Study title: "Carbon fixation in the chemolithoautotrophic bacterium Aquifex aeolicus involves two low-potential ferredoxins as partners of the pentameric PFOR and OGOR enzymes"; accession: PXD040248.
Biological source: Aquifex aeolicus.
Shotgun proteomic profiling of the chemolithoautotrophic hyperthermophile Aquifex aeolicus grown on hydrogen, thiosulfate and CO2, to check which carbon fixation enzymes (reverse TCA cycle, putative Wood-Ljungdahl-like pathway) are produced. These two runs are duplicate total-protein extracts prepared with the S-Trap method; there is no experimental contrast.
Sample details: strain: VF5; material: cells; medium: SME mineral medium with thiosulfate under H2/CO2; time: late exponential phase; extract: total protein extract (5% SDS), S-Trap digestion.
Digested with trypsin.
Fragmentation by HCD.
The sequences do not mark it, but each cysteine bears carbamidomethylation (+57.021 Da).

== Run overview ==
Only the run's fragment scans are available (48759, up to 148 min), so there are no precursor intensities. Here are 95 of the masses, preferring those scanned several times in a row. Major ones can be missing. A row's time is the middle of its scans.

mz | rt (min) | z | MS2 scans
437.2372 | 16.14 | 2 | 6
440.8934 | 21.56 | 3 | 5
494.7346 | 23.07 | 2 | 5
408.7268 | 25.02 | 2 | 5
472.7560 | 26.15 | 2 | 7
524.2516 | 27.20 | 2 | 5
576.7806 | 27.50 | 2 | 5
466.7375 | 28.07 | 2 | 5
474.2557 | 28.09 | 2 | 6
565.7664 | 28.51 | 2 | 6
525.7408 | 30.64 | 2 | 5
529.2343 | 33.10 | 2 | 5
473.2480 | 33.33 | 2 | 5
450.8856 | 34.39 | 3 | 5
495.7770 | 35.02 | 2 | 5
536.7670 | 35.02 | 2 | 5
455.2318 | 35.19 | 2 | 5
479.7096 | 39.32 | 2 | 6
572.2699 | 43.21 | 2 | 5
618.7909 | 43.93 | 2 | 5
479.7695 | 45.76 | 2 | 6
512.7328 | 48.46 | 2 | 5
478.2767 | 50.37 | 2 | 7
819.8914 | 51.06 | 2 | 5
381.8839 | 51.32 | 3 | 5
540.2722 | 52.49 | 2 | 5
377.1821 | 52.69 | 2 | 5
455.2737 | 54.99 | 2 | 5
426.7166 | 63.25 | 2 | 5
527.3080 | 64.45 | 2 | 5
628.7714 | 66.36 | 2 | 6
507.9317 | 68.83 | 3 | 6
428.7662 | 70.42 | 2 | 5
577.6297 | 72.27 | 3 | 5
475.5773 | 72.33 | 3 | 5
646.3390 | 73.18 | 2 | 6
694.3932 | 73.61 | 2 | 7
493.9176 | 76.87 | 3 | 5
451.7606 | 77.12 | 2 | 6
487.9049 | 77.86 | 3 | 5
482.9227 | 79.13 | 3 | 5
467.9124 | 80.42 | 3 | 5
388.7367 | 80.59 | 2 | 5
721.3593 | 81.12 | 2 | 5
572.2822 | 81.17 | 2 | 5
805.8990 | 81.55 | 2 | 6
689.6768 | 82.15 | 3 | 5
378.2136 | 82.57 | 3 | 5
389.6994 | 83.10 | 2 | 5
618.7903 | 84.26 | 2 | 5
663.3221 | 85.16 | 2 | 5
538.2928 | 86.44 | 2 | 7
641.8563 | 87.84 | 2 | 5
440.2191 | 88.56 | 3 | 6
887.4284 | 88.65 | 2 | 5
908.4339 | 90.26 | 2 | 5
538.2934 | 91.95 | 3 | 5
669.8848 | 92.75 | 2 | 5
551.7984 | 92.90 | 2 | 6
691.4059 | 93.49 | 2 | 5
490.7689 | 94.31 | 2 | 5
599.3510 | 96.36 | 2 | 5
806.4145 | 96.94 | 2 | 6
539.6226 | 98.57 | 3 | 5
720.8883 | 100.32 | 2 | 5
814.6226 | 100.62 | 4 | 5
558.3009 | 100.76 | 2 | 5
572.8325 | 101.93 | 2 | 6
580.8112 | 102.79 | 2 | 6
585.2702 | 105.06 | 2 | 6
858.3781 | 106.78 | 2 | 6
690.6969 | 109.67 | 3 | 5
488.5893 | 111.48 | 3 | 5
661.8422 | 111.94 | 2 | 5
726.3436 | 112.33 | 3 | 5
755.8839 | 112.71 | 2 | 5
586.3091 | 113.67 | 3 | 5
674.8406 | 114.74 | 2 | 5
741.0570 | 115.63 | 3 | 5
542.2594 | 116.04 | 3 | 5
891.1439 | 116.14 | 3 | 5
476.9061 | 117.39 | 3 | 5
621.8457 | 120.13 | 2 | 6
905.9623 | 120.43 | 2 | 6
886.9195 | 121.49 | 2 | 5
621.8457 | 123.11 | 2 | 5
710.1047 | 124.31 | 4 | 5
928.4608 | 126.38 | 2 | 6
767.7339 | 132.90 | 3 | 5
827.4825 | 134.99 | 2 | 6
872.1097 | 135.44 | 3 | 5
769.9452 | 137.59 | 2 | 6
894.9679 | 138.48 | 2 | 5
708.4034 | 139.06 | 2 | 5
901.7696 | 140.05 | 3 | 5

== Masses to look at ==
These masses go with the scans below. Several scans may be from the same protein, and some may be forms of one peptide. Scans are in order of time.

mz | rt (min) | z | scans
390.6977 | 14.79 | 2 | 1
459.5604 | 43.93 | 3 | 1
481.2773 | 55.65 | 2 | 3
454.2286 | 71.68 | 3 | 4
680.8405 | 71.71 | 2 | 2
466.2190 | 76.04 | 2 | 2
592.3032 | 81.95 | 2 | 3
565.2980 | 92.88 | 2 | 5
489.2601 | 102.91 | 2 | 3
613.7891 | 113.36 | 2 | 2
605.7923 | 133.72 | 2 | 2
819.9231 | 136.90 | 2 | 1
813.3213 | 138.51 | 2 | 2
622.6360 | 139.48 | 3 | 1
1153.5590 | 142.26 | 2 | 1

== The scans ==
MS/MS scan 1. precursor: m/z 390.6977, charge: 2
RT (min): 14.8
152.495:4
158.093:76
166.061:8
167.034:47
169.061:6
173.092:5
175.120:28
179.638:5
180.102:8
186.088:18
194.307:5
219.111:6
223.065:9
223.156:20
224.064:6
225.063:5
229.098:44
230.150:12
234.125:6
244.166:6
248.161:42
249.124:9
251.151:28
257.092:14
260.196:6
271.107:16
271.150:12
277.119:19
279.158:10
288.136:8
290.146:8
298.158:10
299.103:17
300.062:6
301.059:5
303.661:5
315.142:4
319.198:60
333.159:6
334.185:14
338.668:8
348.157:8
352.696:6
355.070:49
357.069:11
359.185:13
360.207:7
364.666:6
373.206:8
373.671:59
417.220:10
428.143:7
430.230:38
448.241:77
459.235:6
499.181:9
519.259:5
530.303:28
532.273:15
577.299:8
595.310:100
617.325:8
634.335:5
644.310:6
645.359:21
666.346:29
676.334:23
Call: NAFEATK
Estimated probability: 0.99
Source protein: 4Fe-4S ferredoxin-type domain-containing protein (aq_391, O66712)
Identified fragments:
158.093: a_2
169.061: b_2-NH3
173.092: int. AT
186.088: b_2
230.150: y_2-H2O
248.161: y_2
249.124: int. FE-CO
277.119: int. FE
298.158: y_5 2+
319.198: y_3
333.159: b_3
348.157: int. AFE
430.230: y_4-H2O
448.241: y_4
577.299: y_5-H2O
595.310: y_5
666.346: y_6

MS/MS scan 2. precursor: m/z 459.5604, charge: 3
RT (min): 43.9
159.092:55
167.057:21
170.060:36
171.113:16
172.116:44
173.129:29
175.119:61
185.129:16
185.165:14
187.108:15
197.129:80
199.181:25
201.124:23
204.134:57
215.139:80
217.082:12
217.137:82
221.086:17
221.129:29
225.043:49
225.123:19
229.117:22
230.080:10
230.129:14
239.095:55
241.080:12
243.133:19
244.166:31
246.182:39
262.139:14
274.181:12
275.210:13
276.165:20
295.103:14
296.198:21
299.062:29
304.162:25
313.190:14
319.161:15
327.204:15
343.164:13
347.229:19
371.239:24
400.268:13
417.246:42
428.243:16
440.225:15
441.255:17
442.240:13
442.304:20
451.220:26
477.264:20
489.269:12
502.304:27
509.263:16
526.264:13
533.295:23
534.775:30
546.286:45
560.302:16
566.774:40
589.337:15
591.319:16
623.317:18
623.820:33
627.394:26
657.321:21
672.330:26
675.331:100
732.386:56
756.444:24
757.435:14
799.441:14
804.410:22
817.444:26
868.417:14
Call: MLDNM(ox)ENLRPK
Estimated probability: 0.90
Source protein: 4Fe-4S ferredoxin-type domain-containing protein (aq_391, O66712)
Identified fragments:
217.137: a_2
244.166: y_2
400.268: y_3
477.264: y_8-CH4SO 2+
509.263: y_8 2+
534.775: y_9-CH4SO 2+
566.774: y_9 2+
591.319: y_10-CH4SO 2+
623.317: y_10 2+
627.394: y_5
756.444: y_6

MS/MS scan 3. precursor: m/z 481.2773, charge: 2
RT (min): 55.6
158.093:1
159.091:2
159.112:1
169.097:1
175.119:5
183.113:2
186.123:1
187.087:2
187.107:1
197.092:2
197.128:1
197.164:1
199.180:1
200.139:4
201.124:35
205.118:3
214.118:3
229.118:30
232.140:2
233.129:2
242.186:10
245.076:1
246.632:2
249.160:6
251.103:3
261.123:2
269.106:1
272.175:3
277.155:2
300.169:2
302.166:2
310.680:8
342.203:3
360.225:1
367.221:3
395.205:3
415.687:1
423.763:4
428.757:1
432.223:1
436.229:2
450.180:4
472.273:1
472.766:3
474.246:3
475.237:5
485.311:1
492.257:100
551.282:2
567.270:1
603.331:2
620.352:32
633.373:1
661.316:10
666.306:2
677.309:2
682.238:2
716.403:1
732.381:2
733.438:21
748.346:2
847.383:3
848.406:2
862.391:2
Call: DLLKPYGR
Estimated probability: 0.99
Source protein: 4Fe-4S ferredoxin-type domain-containing protein (aq_391, O66712)
Identified fragments:
158.093: y_1-NH3
175.119: y_1
201.124: a_2
229.118: b_2
232.140: y_2
233.129: int. PY-CO
242.186: int. LK
246.632: y_4 2+
261.123: int. PY
302.166: y_5-NH3 2+
310.680: y_5 2+
342.203: b_3
367.221: y_6 2+
395.205: y_3
423.763: y_7 2+
472.273: precursor-H2O 2+
472.766: precursor-NH3 2+
474.246: y_4-H2O
492.257: y_4
603.331: y_5-NH3
620.352: y_5
716.403: y_6-NH3
733.438: y_6

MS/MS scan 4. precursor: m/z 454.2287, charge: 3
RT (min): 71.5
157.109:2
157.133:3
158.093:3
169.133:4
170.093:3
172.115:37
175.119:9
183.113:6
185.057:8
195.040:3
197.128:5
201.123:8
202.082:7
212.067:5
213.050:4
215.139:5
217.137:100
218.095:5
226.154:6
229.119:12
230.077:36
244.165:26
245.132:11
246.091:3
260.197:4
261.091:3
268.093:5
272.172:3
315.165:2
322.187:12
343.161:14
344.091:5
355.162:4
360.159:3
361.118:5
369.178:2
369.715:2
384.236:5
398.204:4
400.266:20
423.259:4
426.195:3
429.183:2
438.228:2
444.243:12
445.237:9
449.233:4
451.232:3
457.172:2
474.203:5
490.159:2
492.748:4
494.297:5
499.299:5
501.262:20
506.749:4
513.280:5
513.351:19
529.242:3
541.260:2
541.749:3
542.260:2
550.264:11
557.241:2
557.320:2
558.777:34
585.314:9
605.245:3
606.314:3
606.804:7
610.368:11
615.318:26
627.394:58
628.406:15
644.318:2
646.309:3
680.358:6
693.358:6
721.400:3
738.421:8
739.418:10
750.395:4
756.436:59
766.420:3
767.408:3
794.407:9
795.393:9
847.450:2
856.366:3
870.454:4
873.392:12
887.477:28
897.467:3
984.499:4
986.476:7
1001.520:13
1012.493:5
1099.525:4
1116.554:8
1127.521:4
Against scan 2, this peptide measures about 16.00 Da lighter. The peaks in common include scan 2's y_2, y_3, y_5 and y_6. Shifted by that mass, divided by the ion's charge: scan 2's y_8 2+ to 501.262, y_9 2+ to 558.777, y_10 2+ to 615.318.
Call: MLDNMENLRPK
Estimated probability: 0.99
Source protein: 4Fe-4S ferredoxin-type domain-containing protein (aq_391, O66712)
Identified fragments:
201.123: int. LD-CO
202.082: int. DN-CO
217.137: a_2
218.095: int. NM-CO
226.154: y_2-H2O
229.119: int. LD
230.077: int. DN
244.165: y_2
245.132: b_2
246.091: int. NM
261.091: int. ME
343.161: int. LDN
360.159: b_3
361.118: int. DNM
369.715: y_6-H2O 2+
384.236: int. NLR
400.266: y_3
444.243: y_7 2+
457.172: b_4-NH3
474.203: b_4
490.159: int. DNME
492.748: y_8-NH3 2+
501.262: y_8 2+
513.280: int. ENLR
513.351: y_4
558.777: y_9 2+
605.245: b_5
606.314: y_10-H2O 2+
606.804: y_10-NH3 2+
610.368: y_5-NH3
615.318: y_10 2+
627.394: y_5
738.421: y_6-H2O
756.436: y_6
870.454: y_7-NH3
887.477: y_7
984.499: y_8-NH3
1001.520: y_8
1099.525: y_9-NH3
1116.554: y_9

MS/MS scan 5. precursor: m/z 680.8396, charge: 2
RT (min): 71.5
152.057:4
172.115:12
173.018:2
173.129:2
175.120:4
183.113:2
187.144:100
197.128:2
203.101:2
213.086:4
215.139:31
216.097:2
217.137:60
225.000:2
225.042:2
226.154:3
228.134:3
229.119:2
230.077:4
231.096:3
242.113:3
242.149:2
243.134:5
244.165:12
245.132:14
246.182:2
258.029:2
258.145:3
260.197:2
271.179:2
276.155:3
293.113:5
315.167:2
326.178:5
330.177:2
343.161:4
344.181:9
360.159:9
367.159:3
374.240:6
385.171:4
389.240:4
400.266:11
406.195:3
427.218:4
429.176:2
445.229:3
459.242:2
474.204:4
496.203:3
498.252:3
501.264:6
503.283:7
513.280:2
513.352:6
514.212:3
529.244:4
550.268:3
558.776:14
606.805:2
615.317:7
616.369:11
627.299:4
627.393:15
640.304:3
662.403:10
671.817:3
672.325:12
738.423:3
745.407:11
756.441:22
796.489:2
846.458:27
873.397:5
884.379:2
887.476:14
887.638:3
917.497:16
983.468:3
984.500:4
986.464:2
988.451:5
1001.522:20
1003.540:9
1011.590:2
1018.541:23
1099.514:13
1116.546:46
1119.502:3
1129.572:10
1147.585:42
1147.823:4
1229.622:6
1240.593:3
Same neutral mass as scan 4, in a different charge state and at about the same time. Recurring here: scan 4's y_5, y_6, y_7, y_8, y_8 2+, y_9, y_9 2+ and y_10 2+.
Call: MLDNMENLRPK
Estimated probability: 0.99
Source protein: 4Fe-4S ferredoxin-type domain-containing protein (aq_391, O66712)
Identified fragments:
217.137: a_2
226.154: y_2-H2O
244.165: y_2
245.132: b_2
343.161: int. LDN
360.159: b_3
400.266: y_3
474.204: b_4
501.264: y_8 2+
513.280: int. ENLR
513.352: y_4
550.268: y_9-NH3 2+
558.776: y_9 2+
606.805: y_10-NH3 2+
615.317: y_10 2+
627.393: y_5
672.325: precursor-NH3 2+
738.423: y_6-H2O
756.441: y_6
887.476: y_7
984.500: y_8-NH3
1001.522: y_8
1099.514: b_9-H2O
1116.546: y_9
1229.622: y_10
Further peaks fit a co-eluting peptide: TIETATEIEQVK/2 at m/z 681.36, with b_2 215.139, y_2 246.182, b_3 344.181, y_3 374.240, b_4 445.229, y_4 503.283, y_5 616.369, y_6 745.407, y_7 846.458, y_8 917.497, y_9 1018.541, y_10 1147.585

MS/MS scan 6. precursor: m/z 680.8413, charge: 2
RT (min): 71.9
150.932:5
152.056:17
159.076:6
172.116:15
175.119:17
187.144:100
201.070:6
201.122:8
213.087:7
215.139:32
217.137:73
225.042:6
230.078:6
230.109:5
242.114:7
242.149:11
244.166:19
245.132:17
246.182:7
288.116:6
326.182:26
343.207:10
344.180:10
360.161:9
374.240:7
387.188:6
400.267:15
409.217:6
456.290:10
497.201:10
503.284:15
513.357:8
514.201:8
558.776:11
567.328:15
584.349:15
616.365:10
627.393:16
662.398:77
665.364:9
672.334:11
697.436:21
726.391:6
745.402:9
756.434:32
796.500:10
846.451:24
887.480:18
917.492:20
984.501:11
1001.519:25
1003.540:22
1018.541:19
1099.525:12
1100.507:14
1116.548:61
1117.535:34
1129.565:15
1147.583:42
Same precursor as scan 5 and at about the same time. The peaks in common include scan 5's y_2, y_3, y_5, y_6, y_7, y_8, y_9 and y_9 2+.
Call: MLDNMENLRPK
Estimated probability: 0.99
Source protein: 4Fe-4S ferredoxin-type domain-containing protein (aq_391, O66712)
Identified fragments:
217.137: a_2
244.166: y_2
245.132: b_2
360.161: b_3
400.267: y_3
558.776: y_9 2+
627.393: y_5
756.434: y_6
887.480: y_7
984.501: y_8-NH3
1001.519: y_8
1099.525: y_9-NH3
1116.548: y_9
Further peaks fit a co-eluting peptide: TIETATEIEQVK/2 at m/z 681.36, with b_2 215.139, y_2 246.182, b_3 344.180, y_3 374.240, y_4 503.284, y_5 616.365, y_7 846.451, y_8 917.492, y_9 1018.541, y_10 1147.583

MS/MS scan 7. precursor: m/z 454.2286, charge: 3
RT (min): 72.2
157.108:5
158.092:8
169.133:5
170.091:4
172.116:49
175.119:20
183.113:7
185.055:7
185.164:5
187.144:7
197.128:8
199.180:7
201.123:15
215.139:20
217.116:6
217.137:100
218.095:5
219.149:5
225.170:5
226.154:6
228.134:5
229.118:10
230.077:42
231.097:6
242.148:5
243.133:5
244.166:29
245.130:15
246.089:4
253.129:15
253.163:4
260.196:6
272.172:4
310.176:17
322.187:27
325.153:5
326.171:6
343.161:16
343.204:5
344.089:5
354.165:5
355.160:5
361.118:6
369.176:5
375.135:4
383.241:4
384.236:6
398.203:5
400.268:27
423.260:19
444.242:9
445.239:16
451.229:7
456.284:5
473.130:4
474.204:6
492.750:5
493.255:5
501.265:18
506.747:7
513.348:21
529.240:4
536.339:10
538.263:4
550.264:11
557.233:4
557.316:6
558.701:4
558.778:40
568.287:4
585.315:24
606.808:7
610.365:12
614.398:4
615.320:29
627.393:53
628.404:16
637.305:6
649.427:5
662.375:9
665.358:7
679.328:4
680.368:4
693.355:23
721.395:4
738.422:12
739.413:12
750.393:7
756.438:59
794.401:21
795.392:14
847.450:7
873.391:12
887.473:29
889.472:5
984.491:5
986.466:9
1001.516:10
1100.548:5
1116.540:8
Same precursor as scan 4. Shared peaks include that scan's y_6, y_7, y_7 2+, y_8, y_8 2+, y_9, y_9 2+ and y_10 2+.
Call: MLDNMENLRPK
Estimated probability: 0.99
Source protein: 4Fe-4S ferredoxin-type domain-containing protein (aq_391, O66712)
Identified fragments:
201.123: int. LD-CO
217.137: a_2
218.095: int. NM-CO
226.154: y_2-H2O
228.134: int. NL
229.118: int. LD
230.077: int. DN
244.166: y_2
245.130: b_2
246.089: int. NM
343.161: int. LDN
361.118: int. DNM
375.135: int. NME
383.241: y_3-NH3
384.236: int. NLR
400.268: y_3
444.242: y_7 2+
474.204: b_4
492.750: y_8-NH3 2+
493.255: y_8-NH3 2+ M+1
501.265: y_8 2+
513.348: y_4
550.264: b_9-H2O 2+
558.778: y_9 2+
606.808: y_10-NH3 2+
610.365: y_5-NH3
615.320: y_10 2+
627.393: y_5
738.422: y_6-H2O
739.413: y_6-NH3
756.438: y_6
887.473: y_7
984.491: y_8-NH3
1001.516: y_8
1116.540: y_9

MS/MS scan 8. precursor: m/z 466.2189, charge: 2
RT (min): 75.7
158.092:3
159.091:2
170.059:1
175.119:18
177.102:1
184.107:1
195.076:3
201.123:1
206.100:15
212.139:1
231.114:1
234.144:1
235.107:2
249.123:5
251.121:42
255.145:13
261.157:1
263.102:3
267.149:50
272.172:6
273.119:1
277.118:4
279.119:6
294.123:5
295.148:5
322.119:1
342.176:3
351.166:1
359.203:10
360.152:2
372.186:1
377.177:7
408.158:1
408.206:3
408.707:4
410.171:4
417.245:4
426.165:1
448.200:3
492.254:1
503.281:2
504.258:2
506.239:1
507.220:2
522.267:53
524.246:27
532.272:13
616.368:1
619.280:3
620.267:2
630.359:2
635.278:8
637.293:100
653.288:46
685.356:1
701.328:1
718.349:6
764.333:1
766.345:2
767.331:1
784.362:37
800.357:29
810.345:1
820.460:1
Call: FFDYSPR
Estimated probability: 0.99
Source protein: 4Fe-4S ferredoxin-type domain-containing protein (aq_391, O66712)
Identified fragments:
158.092: y_1-NH3
175.119: y_1
235.107: int. FD-CO
255.145: y_2-NH3
263.102: int. FD
267.149: a_2
272.172: y_2
342.176: y_3-NH3
359.203: y_3
410.171: b_3
426.165: int. FDY
504.258: y_4-H2O
522.267: y_4
619.280: y_5-H2O
620.267: y_5-NH3
637.293: y_5
766.345: y_6-H2O
767.331: y_6-NH3
784.362: y_6
Further peaks fit a co-eluting peptide: MFEFSDR/2 at m/z 466.20, with y_3 377.177, b_3 408.158, y_4 524.246, y_5 653.288, y_6 800.357

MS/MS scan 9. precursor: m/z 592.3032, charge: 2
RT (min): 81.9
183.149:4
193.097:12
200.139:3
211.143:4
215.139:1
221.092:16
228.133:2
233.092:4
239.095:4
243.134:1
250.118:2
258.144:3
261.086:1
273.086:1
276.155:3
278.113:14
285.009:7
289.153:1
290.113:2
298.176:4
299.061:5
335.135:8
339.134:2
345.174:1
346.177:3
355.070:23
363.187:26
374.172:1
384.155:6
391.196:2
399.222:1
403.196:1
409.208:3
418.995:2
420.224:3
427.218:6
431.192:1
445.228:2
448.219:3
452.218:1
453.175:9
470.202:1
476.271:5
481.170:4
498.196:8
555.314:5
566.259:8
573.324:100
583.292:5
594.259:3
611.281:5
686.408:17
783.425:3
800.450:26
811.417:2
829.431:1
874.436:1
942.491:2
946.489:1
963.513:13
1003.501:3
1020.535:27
Call: YGYNIPISEK
Estimated probability: 0.99
Source protein: 4Fe-4S ferredoxin-type domain-containing protein (aq_391, O66712)
Identified fragments:
183.149: int. IP-CO
193.097: a_2
200.139: int. NI-CO
211.143: int. IP
221.092: b_2
228.133: int. NI
250.118: int. YN-CO
258.144: y_2-H2O
276.155: y_2
278.113: int. YN
298.176: int. PIS
335.135: int. GYN
345.174: y_3-H2O
363.187: y_3
384.155: b_3
391.196: int. YNI
427.218: int. PISE
448.219: int. GYNI
470.202: a_4
476.271: y_4
481.170: b_4-NH3
498.196: b_4
555.314: y_5-H2O
573.324: y_5
583.292: precursor-H2O 2+
594.259: b_5-NH3
611.281: b_5
686.408: y_6
783.425: y_7-NH3
800.450: y_7
946.489: y_8-NH3
963.513: y_8
1003.501: y_9-NH3
1020.535: y_9

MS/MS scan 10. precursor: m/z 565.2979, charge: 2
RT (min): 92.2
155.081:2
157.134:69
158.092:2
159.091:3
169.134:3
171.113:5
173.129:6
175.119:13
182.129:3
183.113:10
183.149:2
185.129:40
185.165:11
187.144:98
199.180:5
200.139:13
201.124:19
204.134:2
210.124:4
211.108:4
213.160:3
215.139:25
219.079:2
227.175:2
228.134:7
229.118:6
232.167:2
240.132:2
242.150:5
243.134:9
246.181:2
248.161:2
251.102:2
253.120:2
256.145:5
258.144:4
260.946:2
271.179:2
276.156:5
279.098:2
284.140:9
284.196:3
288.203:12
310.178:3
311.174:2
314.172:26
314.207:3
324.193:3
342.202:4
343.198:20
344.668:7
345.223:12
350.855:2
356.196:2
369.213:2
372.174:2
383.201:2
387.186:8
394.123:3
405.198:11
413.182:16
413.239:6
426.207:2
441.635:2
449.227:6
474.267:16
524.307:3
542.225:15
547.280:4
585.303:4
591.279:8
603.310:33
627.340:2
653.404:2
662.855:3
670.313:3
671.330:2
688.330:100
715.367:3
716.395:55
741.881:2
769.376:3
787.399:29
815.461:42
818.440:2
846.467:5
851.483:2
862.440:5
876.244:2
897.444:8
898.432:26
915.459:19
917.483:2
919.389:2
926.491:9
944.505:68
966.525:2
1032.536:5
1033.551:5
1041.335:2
Call: TLQVPWEEK
Estimated probability: 0.99
Source protein: 4Fe-4S ferredoxin-type domain-containing protein (aq_391, O66712)
Identified fragments:
159.091: W immonium
187.144: a_2
215.139: b_2
258.144: y_2-H2O
276.156: y_2
343.198: b_3
344.668: y_5 2+
387.186: y_3-H2O
405.198: y_3
413.182: int. PWE
449.227: y_7-H2O 2+
542.225: int. PWEE
591.279: y_4
688.330: y_5
787.399: y_6
897.444: y_7-H2O
898.432: y_7-NH3
915.459: y_7
Further peaks fit a co-eluting peptide: AIEVLEEGIR/2 at m/z 564.82, with y_1 175.119, b_2 185.129, y_2 288.203, b_3 314.172, y_3 345.223, b_4 413.239, y_4 474.267, y_5 603.310, y_6 716.395, y_7 815.461, y_8 944.505

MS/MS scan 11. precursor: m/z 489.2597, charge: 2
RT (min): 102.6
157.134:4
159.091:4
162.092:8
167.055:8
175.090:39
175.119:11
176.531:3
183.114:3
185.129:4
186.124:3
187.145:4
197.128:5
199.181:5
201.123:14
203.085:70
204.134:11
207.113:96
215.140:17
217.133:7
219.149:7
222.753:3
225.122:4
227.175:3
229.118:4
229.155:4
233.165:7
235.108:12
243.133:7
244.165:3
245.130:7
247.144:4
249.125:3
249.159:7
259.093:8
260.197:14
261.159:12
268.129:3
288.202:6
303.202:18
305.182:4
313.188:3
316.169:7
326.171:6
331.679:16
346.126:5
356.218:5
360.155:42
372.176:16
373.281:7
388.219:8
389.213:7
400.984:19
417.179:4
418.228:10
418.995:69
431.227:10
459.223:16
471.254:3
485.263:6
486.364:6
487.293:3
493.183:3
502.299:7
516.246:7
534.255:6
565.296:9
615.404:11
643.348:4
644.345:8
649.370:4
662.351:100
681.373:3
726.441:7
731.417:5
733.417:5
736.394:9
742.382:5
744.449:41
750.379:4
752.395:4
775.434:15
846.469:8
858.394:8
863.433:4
Call: MAIPFDVGK
Estimated probability: 0.99
Source protein: 4Fe-4S ferredoxin-type domain-containing protein (aq_391, O66712)
Identified fragments:
175.090: a_2
186.124: y_2-H2O
203.085: b_2
204.134: y_2
303.202: y_3
316.169: b_3
331.679: y_6 2+
360.155: int. PFD
388.219: y_7 2+
418.228: y_4
459.223: int. PFDV
516.246: int. PFDVG
565.296: y_5
644.345: y_6-H2O
662.351: y_6
775.434: y_7
846.469: y_8
Further peaks fit a co-eluting peptide: SFEEIILK/2 at m/z 489.78, with b_2 235.108, y_2 260.197, y_3 373.281, y_4 486.364, y_5 615.404, y_6 744.449

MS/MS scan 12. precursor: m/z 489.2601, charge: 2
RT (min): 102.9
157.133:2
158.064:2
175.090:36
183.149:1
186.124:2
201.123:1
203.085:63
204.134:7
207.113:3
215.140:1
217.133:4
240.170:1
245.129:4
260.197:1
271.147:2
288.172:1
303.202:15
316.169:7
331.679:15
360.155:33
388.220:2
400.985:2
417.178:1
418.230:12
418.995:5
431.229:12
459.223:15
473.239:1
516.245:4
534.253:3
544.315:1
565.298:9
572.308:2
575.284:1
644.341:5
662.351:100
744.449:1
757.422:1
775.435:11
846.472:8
The same precursor as scan 11 and at about the same time. Recurring here: that scan's y_3, y_4, y_5, y_6, y_6 2+, y_7, y_7 2+ and y_8.
Call: MAIPFDVGK
Estimated probability: 0.99
Source protein: 4Fe-4S ferredoxin-type domain-containing protein (aq_391, O66712)
Identified fragments:
175.090: a_2
186.124: y_2-H2O
203.085: b_2
204.134: y_2
217.133: int. PF-CO
245.129: int. PF
288.172: a_3
303.202: y_3
316.169: b_3
331.679: y_6 2+
360.155: int. PFD
388.220: y_7 2+
418.230: y_4
459.223: int. PFDV
473.239: int. IPFD
516.245: int. PFDVG
565.298: y_5
644.341: y_6-H2O
662.351: y_6
757.422: y_7-H2O
775.435: y_7
846.472: y_8

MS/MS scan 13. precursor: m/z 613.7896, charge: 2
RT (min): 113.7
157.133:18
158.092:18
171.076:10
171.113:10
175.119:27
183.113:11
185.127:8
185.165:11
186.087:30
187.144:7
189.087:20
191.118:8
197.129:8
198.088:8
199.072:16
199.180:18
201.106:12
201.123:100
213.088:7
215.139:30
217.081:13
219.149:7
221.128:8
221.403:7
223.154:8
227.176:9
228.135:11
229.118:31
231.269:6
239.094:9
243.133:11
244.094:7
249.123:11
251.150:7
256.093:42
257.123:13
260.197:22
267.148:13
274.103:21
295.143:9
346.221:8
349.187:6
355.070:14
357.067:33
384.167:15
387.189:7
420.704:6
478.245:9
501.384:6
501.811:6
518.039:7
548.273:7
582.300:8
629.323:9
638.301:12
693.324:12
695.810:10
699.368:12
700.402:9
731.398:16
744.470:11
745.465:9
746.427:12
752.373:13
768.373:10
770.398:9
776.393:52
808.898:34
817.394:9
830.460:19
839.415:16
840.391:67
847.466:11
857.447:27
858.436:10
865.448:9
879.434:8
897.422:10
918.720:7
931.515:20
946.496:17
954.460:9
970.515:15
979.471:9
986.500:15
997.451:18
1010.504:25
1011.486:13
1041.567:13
Call: DTGIFEM(ox)LER
Estimated probability: 0.99
Source protein: 4Fe-4S ferredoxin-type domain-containing protein (aq_391, O66712)
Identified fragments:
158.092: y_1-NH3
175.119: y_1
189.087: a_2
199.072: b_2-H2O
217.081: b_2
256.093: b_3-H2O
274.103: b_3
387.189: b_4
420.704: y_6 2+
629.323: y_5-CH4SO
693.324: y_5
776.393: y_6-CH4SO
840.391: y_6
946.496: y_8-CH4SO
1010.504: y_8

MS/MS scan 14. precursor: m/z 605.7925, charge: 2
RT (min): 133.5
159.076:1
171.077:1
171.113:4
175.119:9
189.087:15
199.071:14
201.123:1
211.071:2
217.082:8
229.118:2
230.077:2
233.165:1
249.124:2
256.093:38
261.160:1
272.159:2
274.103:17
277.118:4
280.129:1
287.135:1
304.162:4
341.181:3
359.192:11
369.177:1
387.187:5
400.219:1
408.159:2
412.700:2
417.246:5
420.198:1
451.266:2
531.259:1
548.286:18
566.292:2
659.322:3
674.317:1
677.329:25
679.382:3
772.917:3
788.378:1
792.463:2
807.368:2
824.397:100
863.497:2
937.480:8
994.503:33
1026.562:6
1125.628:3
Against scan 13, this peptide measures about 15.99 Da lighter. The peaks in common include that scan's b_2, b_3, b_4 and y_1. Moved by the same mass, divided by the ion's charge: that scan's y_5 to 677.329, y_6 to 824.397, y_6 2+ to 412.700, y_8 to 994.503.
Call: DTGIFEMLER
Estimated probability: 0.99
Source protein: 4Fe-4S ferredoxin-type domain-containing protein (aq_391, O66712)
Identified fragments:
159.076: int. TG
171.113: int. GI
175.119: y_1
189.087: a_2
199.071: b_2-H2O
217.082: b_2
233.165: int. IF-CO
249.124: int. FE-CO
256.093: b_3-H2O
261.160: int. IF
272.159: int. TGI
274.103: b_3
277.118: int. FE
287.135: y_2-NH3
304.162: y_2
359.192: a_4
369.177: b_4-H2O
387.187: b_4
400.219: y_3-NH3
408.159: int. FEM
412.700: y_6 2+
417.246: y_3
531.259: y_4-NH3
548.286: y_4
659.322: y_5-H2O
677.329: y_5
807.368: y_6-NH3
824.397: y_6
937.480: y_7
994.503: y_8

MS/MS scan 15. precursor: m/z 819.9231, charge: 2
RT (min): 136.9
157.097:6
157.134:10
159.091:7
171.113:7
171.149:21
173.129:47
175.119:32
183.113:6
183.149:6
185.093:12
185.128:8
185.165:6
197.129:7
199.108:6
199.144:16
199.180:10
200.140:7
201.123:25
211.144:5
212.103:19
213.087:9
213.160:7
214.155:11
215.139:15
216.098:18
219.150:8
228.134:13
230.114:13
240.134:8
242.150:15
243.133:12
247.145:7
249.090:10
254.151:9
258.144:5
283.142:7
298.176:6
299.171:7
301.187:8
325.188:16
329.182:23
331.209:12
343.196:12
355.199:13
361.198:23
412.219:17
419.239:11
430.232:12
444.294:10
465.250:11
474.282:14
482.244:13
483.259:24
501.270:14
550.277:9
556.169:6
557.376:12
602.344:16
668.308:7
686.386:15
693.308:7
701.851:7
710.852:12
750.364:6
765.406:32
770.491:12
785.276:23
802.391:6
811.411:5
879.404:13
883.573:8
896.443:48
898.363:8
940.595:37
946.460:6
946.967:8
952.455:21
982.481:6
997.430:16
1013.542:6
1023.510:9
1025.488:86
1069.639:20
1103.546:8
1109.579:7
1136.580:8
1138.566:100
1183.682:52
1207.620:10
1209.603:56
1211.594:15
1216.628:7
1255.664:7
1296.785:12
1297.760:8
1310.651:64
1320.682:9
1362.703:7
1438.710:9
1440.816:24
Call: SLQTAIEMYQIWR
Estimated probability: 0.90
Source protein: 4Fe-4S ferredoxin-type domain-containing protein (aq_391, O66712)
Identified fragments:
157.134: int. AI-CO
159.091: W immonium
173.129: a_2
175.119: y_1
183.113: b_2-H2O
185.128: int. AI
201.123: b_2
212.103: int. QT-H2O
214.155: int. LQ-CO
215.139: int. IE-CO
230.114: int. QT
242.150: int. LQ
243.133: int. IE
301.187: a_3
325.188: int. LQT-H2O
329.182: b_3
343.196: int. LQT
361.198: y_2
412.219: b_4-H2O
430.232: b_4
474.282: y_3
483.259: b_5-H2O
501.270: b_5
602.344: y_4
710.852: y_11-H2O 2+
765.406: y_5
811.411: precursor-NH3 2+
879.404: y_6-NH3
896.443: y_6
1025.488: y_7
1138.566: y_8
1209.603: y_9
1310.651: y_10
1438.710: y_11

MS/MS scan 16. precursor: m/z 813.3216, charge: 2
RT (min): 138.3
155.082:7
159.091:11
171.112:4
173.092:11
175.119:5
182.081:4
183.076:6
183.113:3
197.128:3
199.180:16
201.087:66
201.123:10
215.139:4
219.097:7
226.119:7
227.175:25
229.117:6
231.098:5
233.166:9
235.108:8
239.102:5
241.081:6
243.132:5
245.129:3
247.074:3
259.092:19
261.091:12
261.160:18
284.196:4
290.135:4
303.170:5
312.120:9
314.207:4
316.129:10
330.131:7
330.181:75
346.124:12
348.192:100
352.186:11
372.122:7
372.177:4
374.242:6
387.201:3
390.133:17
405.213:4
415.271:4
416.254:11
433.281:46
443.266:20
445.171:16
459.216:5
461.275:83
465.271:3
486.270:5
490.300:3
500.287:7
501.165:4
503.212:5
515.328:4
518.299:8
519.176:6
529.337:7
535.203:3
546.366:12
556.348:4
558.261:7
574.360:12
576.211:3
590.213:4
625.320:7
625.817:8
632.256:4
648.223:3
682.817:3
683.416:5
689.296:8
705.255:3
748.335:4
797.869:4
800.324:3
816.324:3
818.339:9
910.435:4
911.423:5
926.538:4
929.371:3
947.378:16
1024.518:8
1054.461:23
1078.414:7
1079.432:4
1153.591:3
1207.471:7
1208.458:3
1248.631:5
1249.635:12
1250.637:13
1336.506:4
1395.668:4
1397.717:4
Call: WEELMEEMEEAEA
Estimated probability: 0.99
Source protein: 4Fe-4S ferredoxin-type domain-containing protein (aq_391, O66712)
Identified fragments:
159.091: W immonium
201.087: y_2-H2O
219.097: y_2
290.135: y_3
316.129: b_2
445.171: b_3
558.261: b_4
689.296: b_5
800.324: b_6-H2O
818.339: b_6
929.371: b_7-H2O
947.378: b_7
1078.414: b_8
1207.471: b_9
1336.506: b_10

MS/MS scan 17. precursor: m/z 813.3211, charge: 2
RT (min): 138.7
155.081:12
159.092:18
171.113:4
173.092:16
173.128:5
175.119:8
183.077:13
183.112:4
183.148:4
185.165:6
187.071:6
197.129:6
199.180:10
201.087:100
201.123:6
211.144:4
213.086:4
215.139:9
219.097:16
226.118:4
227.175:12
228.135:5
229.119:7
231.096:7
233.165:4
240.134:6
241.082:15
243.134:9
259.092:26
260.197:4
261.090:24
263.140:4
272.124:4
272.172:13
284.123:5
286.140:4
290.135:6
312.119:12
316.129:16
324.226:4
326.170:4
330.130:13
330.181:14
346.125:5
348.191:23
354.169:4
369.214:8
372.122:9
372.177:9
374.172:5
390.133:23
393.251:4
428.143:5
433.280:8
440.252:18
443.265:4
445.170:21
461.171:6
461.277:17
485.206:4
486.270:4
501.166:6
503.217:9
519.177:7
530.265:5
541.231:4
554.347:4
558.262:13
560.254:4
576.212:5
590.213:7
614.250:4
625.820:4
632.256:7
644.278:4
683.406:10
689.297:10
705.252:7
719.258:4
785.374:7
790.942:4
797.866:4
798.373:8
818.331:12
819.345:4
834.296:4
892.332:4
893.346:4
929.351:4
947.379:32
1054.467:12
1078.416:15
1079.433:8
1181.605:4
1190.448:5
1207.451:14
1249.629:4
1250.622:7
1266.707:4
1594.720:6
Same precursor as scan 16 and at about the same time. The peaks in common include scan 16's b_4, b_5, b_6, b_7, b_8, b_9, y_2 and y_3.
Call: WEELMEEMEEAEA
Estimated probability: 0.99
Source protein: 4Fe-4S ferredoxin-type domain-containing protein (aq_391, O66712)
Identified fragments:
159.092: W immonium
201.087: y_2-H2O
219.097: y_2
272.124: y_3-H2O
290.135: y_3
312.119: int. EEA-H2O
316.129: b_2
330.130: int. EEA
372.122: int. MEE-H2O
372.177: int. EEL
374.172: int. ELM
390.133: int. MEE
445.170: b_3
461.171: int. MEEA
503.217: int. EELM
519.177: int. EEME
558.262: b_4
689.297: b_5
818.331: b_6
947.379: b_7
1078.416: b_8
1207.451: b_9

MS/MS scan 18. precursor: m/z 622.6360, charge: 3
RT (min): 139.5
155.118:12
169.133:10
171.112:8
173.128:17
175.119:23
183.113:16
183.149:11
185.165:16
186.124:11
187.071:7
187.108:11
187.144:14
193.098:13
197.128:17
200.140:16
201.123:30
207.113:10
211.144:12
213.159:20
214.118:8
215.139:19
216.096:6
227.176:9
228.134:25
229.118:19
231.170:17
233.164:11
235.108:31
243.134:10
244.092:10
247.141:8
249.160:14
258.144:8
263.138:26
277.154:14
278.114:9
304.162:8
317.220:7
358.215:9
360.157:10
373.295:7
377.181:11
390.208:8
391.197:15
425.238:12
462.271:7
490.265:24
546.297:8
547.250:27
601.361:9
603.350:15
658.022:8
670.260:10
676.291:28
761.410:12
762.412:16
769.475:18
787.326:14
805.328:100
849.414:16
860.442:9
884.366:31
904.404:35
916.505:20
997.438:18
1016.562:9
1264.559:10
Call: LYNVIMDIVEENEER
Estimated probability: 0.99
Source protein: 4Fe-4S ferredoxin-type domain-containing protein (aq_391, O66712)
Identified fragments:
175.119: y_1
249.160: a_2
277.154: b_2
304.162: y_2
360.157: int. IMD
377.181: int. YNV
391.197: b_3
462.271: a_4
490.265: b_4
547.250: y_4
603.350: b_5
676.291: y_5
787.326: y_6-H2O
805.328: y_6
849.414: b_7
904.404: y_7

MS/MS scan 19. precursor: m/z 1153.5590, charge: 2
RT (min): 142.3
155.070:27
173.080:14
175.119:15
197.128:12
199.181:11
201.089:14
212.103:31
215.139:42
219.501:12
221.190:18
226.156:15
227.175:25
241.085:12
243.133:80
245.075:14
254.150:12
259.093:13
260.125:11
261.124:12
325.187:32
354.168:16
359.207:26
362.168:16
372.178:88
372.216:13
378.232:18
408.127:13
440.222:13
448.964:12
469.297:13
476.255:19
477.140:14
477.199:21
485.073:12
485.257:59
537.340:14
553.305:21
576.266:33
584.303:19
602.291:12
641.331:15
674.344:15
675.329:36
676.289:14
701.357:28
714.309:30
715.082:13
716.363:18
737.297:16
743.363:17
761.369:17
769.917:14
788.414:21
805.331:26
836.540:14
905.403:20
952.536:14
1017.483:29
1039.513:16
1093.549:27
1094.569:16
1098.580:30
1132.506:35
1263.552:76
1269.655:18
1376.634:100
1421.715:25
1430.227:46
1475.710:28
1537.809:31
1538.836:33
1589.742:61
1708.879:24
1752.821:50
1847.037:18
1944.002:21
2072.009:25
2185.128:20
Call: LDPNLYNVIMDIVEENEER as its M+1 isotope
Estimated probability: 0.99
Source protein: 4Fe-4S ferredoxin-type domain-containing protein (aq_391, O66712)
Identified fragments:
175.119: y_1
325.187: int. PNL
553.305: b_5
602.291: int. PNLYN
676.289: y_5
701.357: int. PNLYNV
716.363: b_6
805.331: y_6
1017.483: y_8
1132.506: y_9
1263.552: y_10
1376.634: y_11
1475.710: y_12
1589.742: y_13
1752.821: y_14

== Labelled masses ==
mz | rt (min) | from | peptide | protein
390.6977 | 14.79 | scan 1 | NAFEATK | 4Fe-4S ferredoxin-type domain-containing protein (O66712)
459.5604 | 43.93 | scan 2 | MLDNM(ox)ENLRPK | 4Fe-4S ferredoxin-type domain-containing protein (O66712)
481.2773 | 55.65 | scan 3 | DLLKPYGR | 4Fe-4S ferredoxin-type domain-containing protein (O66712)
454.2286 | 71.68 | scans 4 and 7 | MLDNMENLRPK | 4Fe-4S ferredoxin-type domain-containing protein (O66712)
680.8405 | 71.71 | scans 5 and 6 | MLDNMENLRPK | 4Fe-4S ferredoxin-type domain-containing protein (O66712)
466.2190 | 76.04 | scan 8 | FFDYSPR | 4Fe-4S ferredoxin-type domain-containing protein (O66712)
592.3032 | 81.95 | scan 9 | YGYNIPISEK | 4Fe-4S ferredoxin-type domain-containing protein (O66712)
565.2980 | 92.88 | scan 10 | TLQVPWEEK | 4Fe-4S ferredoxin-type domain-containing protein (O66712)
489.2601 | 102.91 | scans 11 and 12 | MAIPFDVGK | 4Fe-4S ferredoxin-type domain-containing protein (O66712)
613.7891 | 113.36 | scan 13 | DTGIFEM(ox)LER | 4Fe-4S ferredoxin-type domain-containing protein (O66712)
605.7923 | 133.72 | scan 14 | DTGIFEMLER | 4Fe-4S ferredoxin-type domain-containing protein (O66712)
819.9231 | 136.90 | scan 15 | SLQTAIEMYQIWR | 4Fe-4S ferredoxin-type domain-containing protein (O66712)
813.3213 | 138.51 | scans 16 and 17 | WEELMEEMEEAEA | 4Fe-4S ferredoxin-type domain-containing protein (O66712)
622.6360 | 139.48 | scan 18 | LYNVIMDIVEENEER | 4Fe-4S ferredoxin-type domain-containing protein (O66712)
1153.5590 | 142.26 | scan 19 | LDPNLYNVIMDIVEENEER as its M+1 isotope | 4Fe-4S ferredoxin-type domain-containing protein (O66712)

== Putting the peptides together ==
- Scans 1, 2, 3, 4, 5, 6, 7, 8, 9, 10, 11, 12, 13, 14, 15, 16, 17, 18 and 19: 12 peptides of 4Fe-4S ferredoxin-type domain-containing protein (aq_391, O66712). These scans cover residues 10-28, 63-69, 124-138, 167-177, 179-187 and 196-250 of its 250 residues.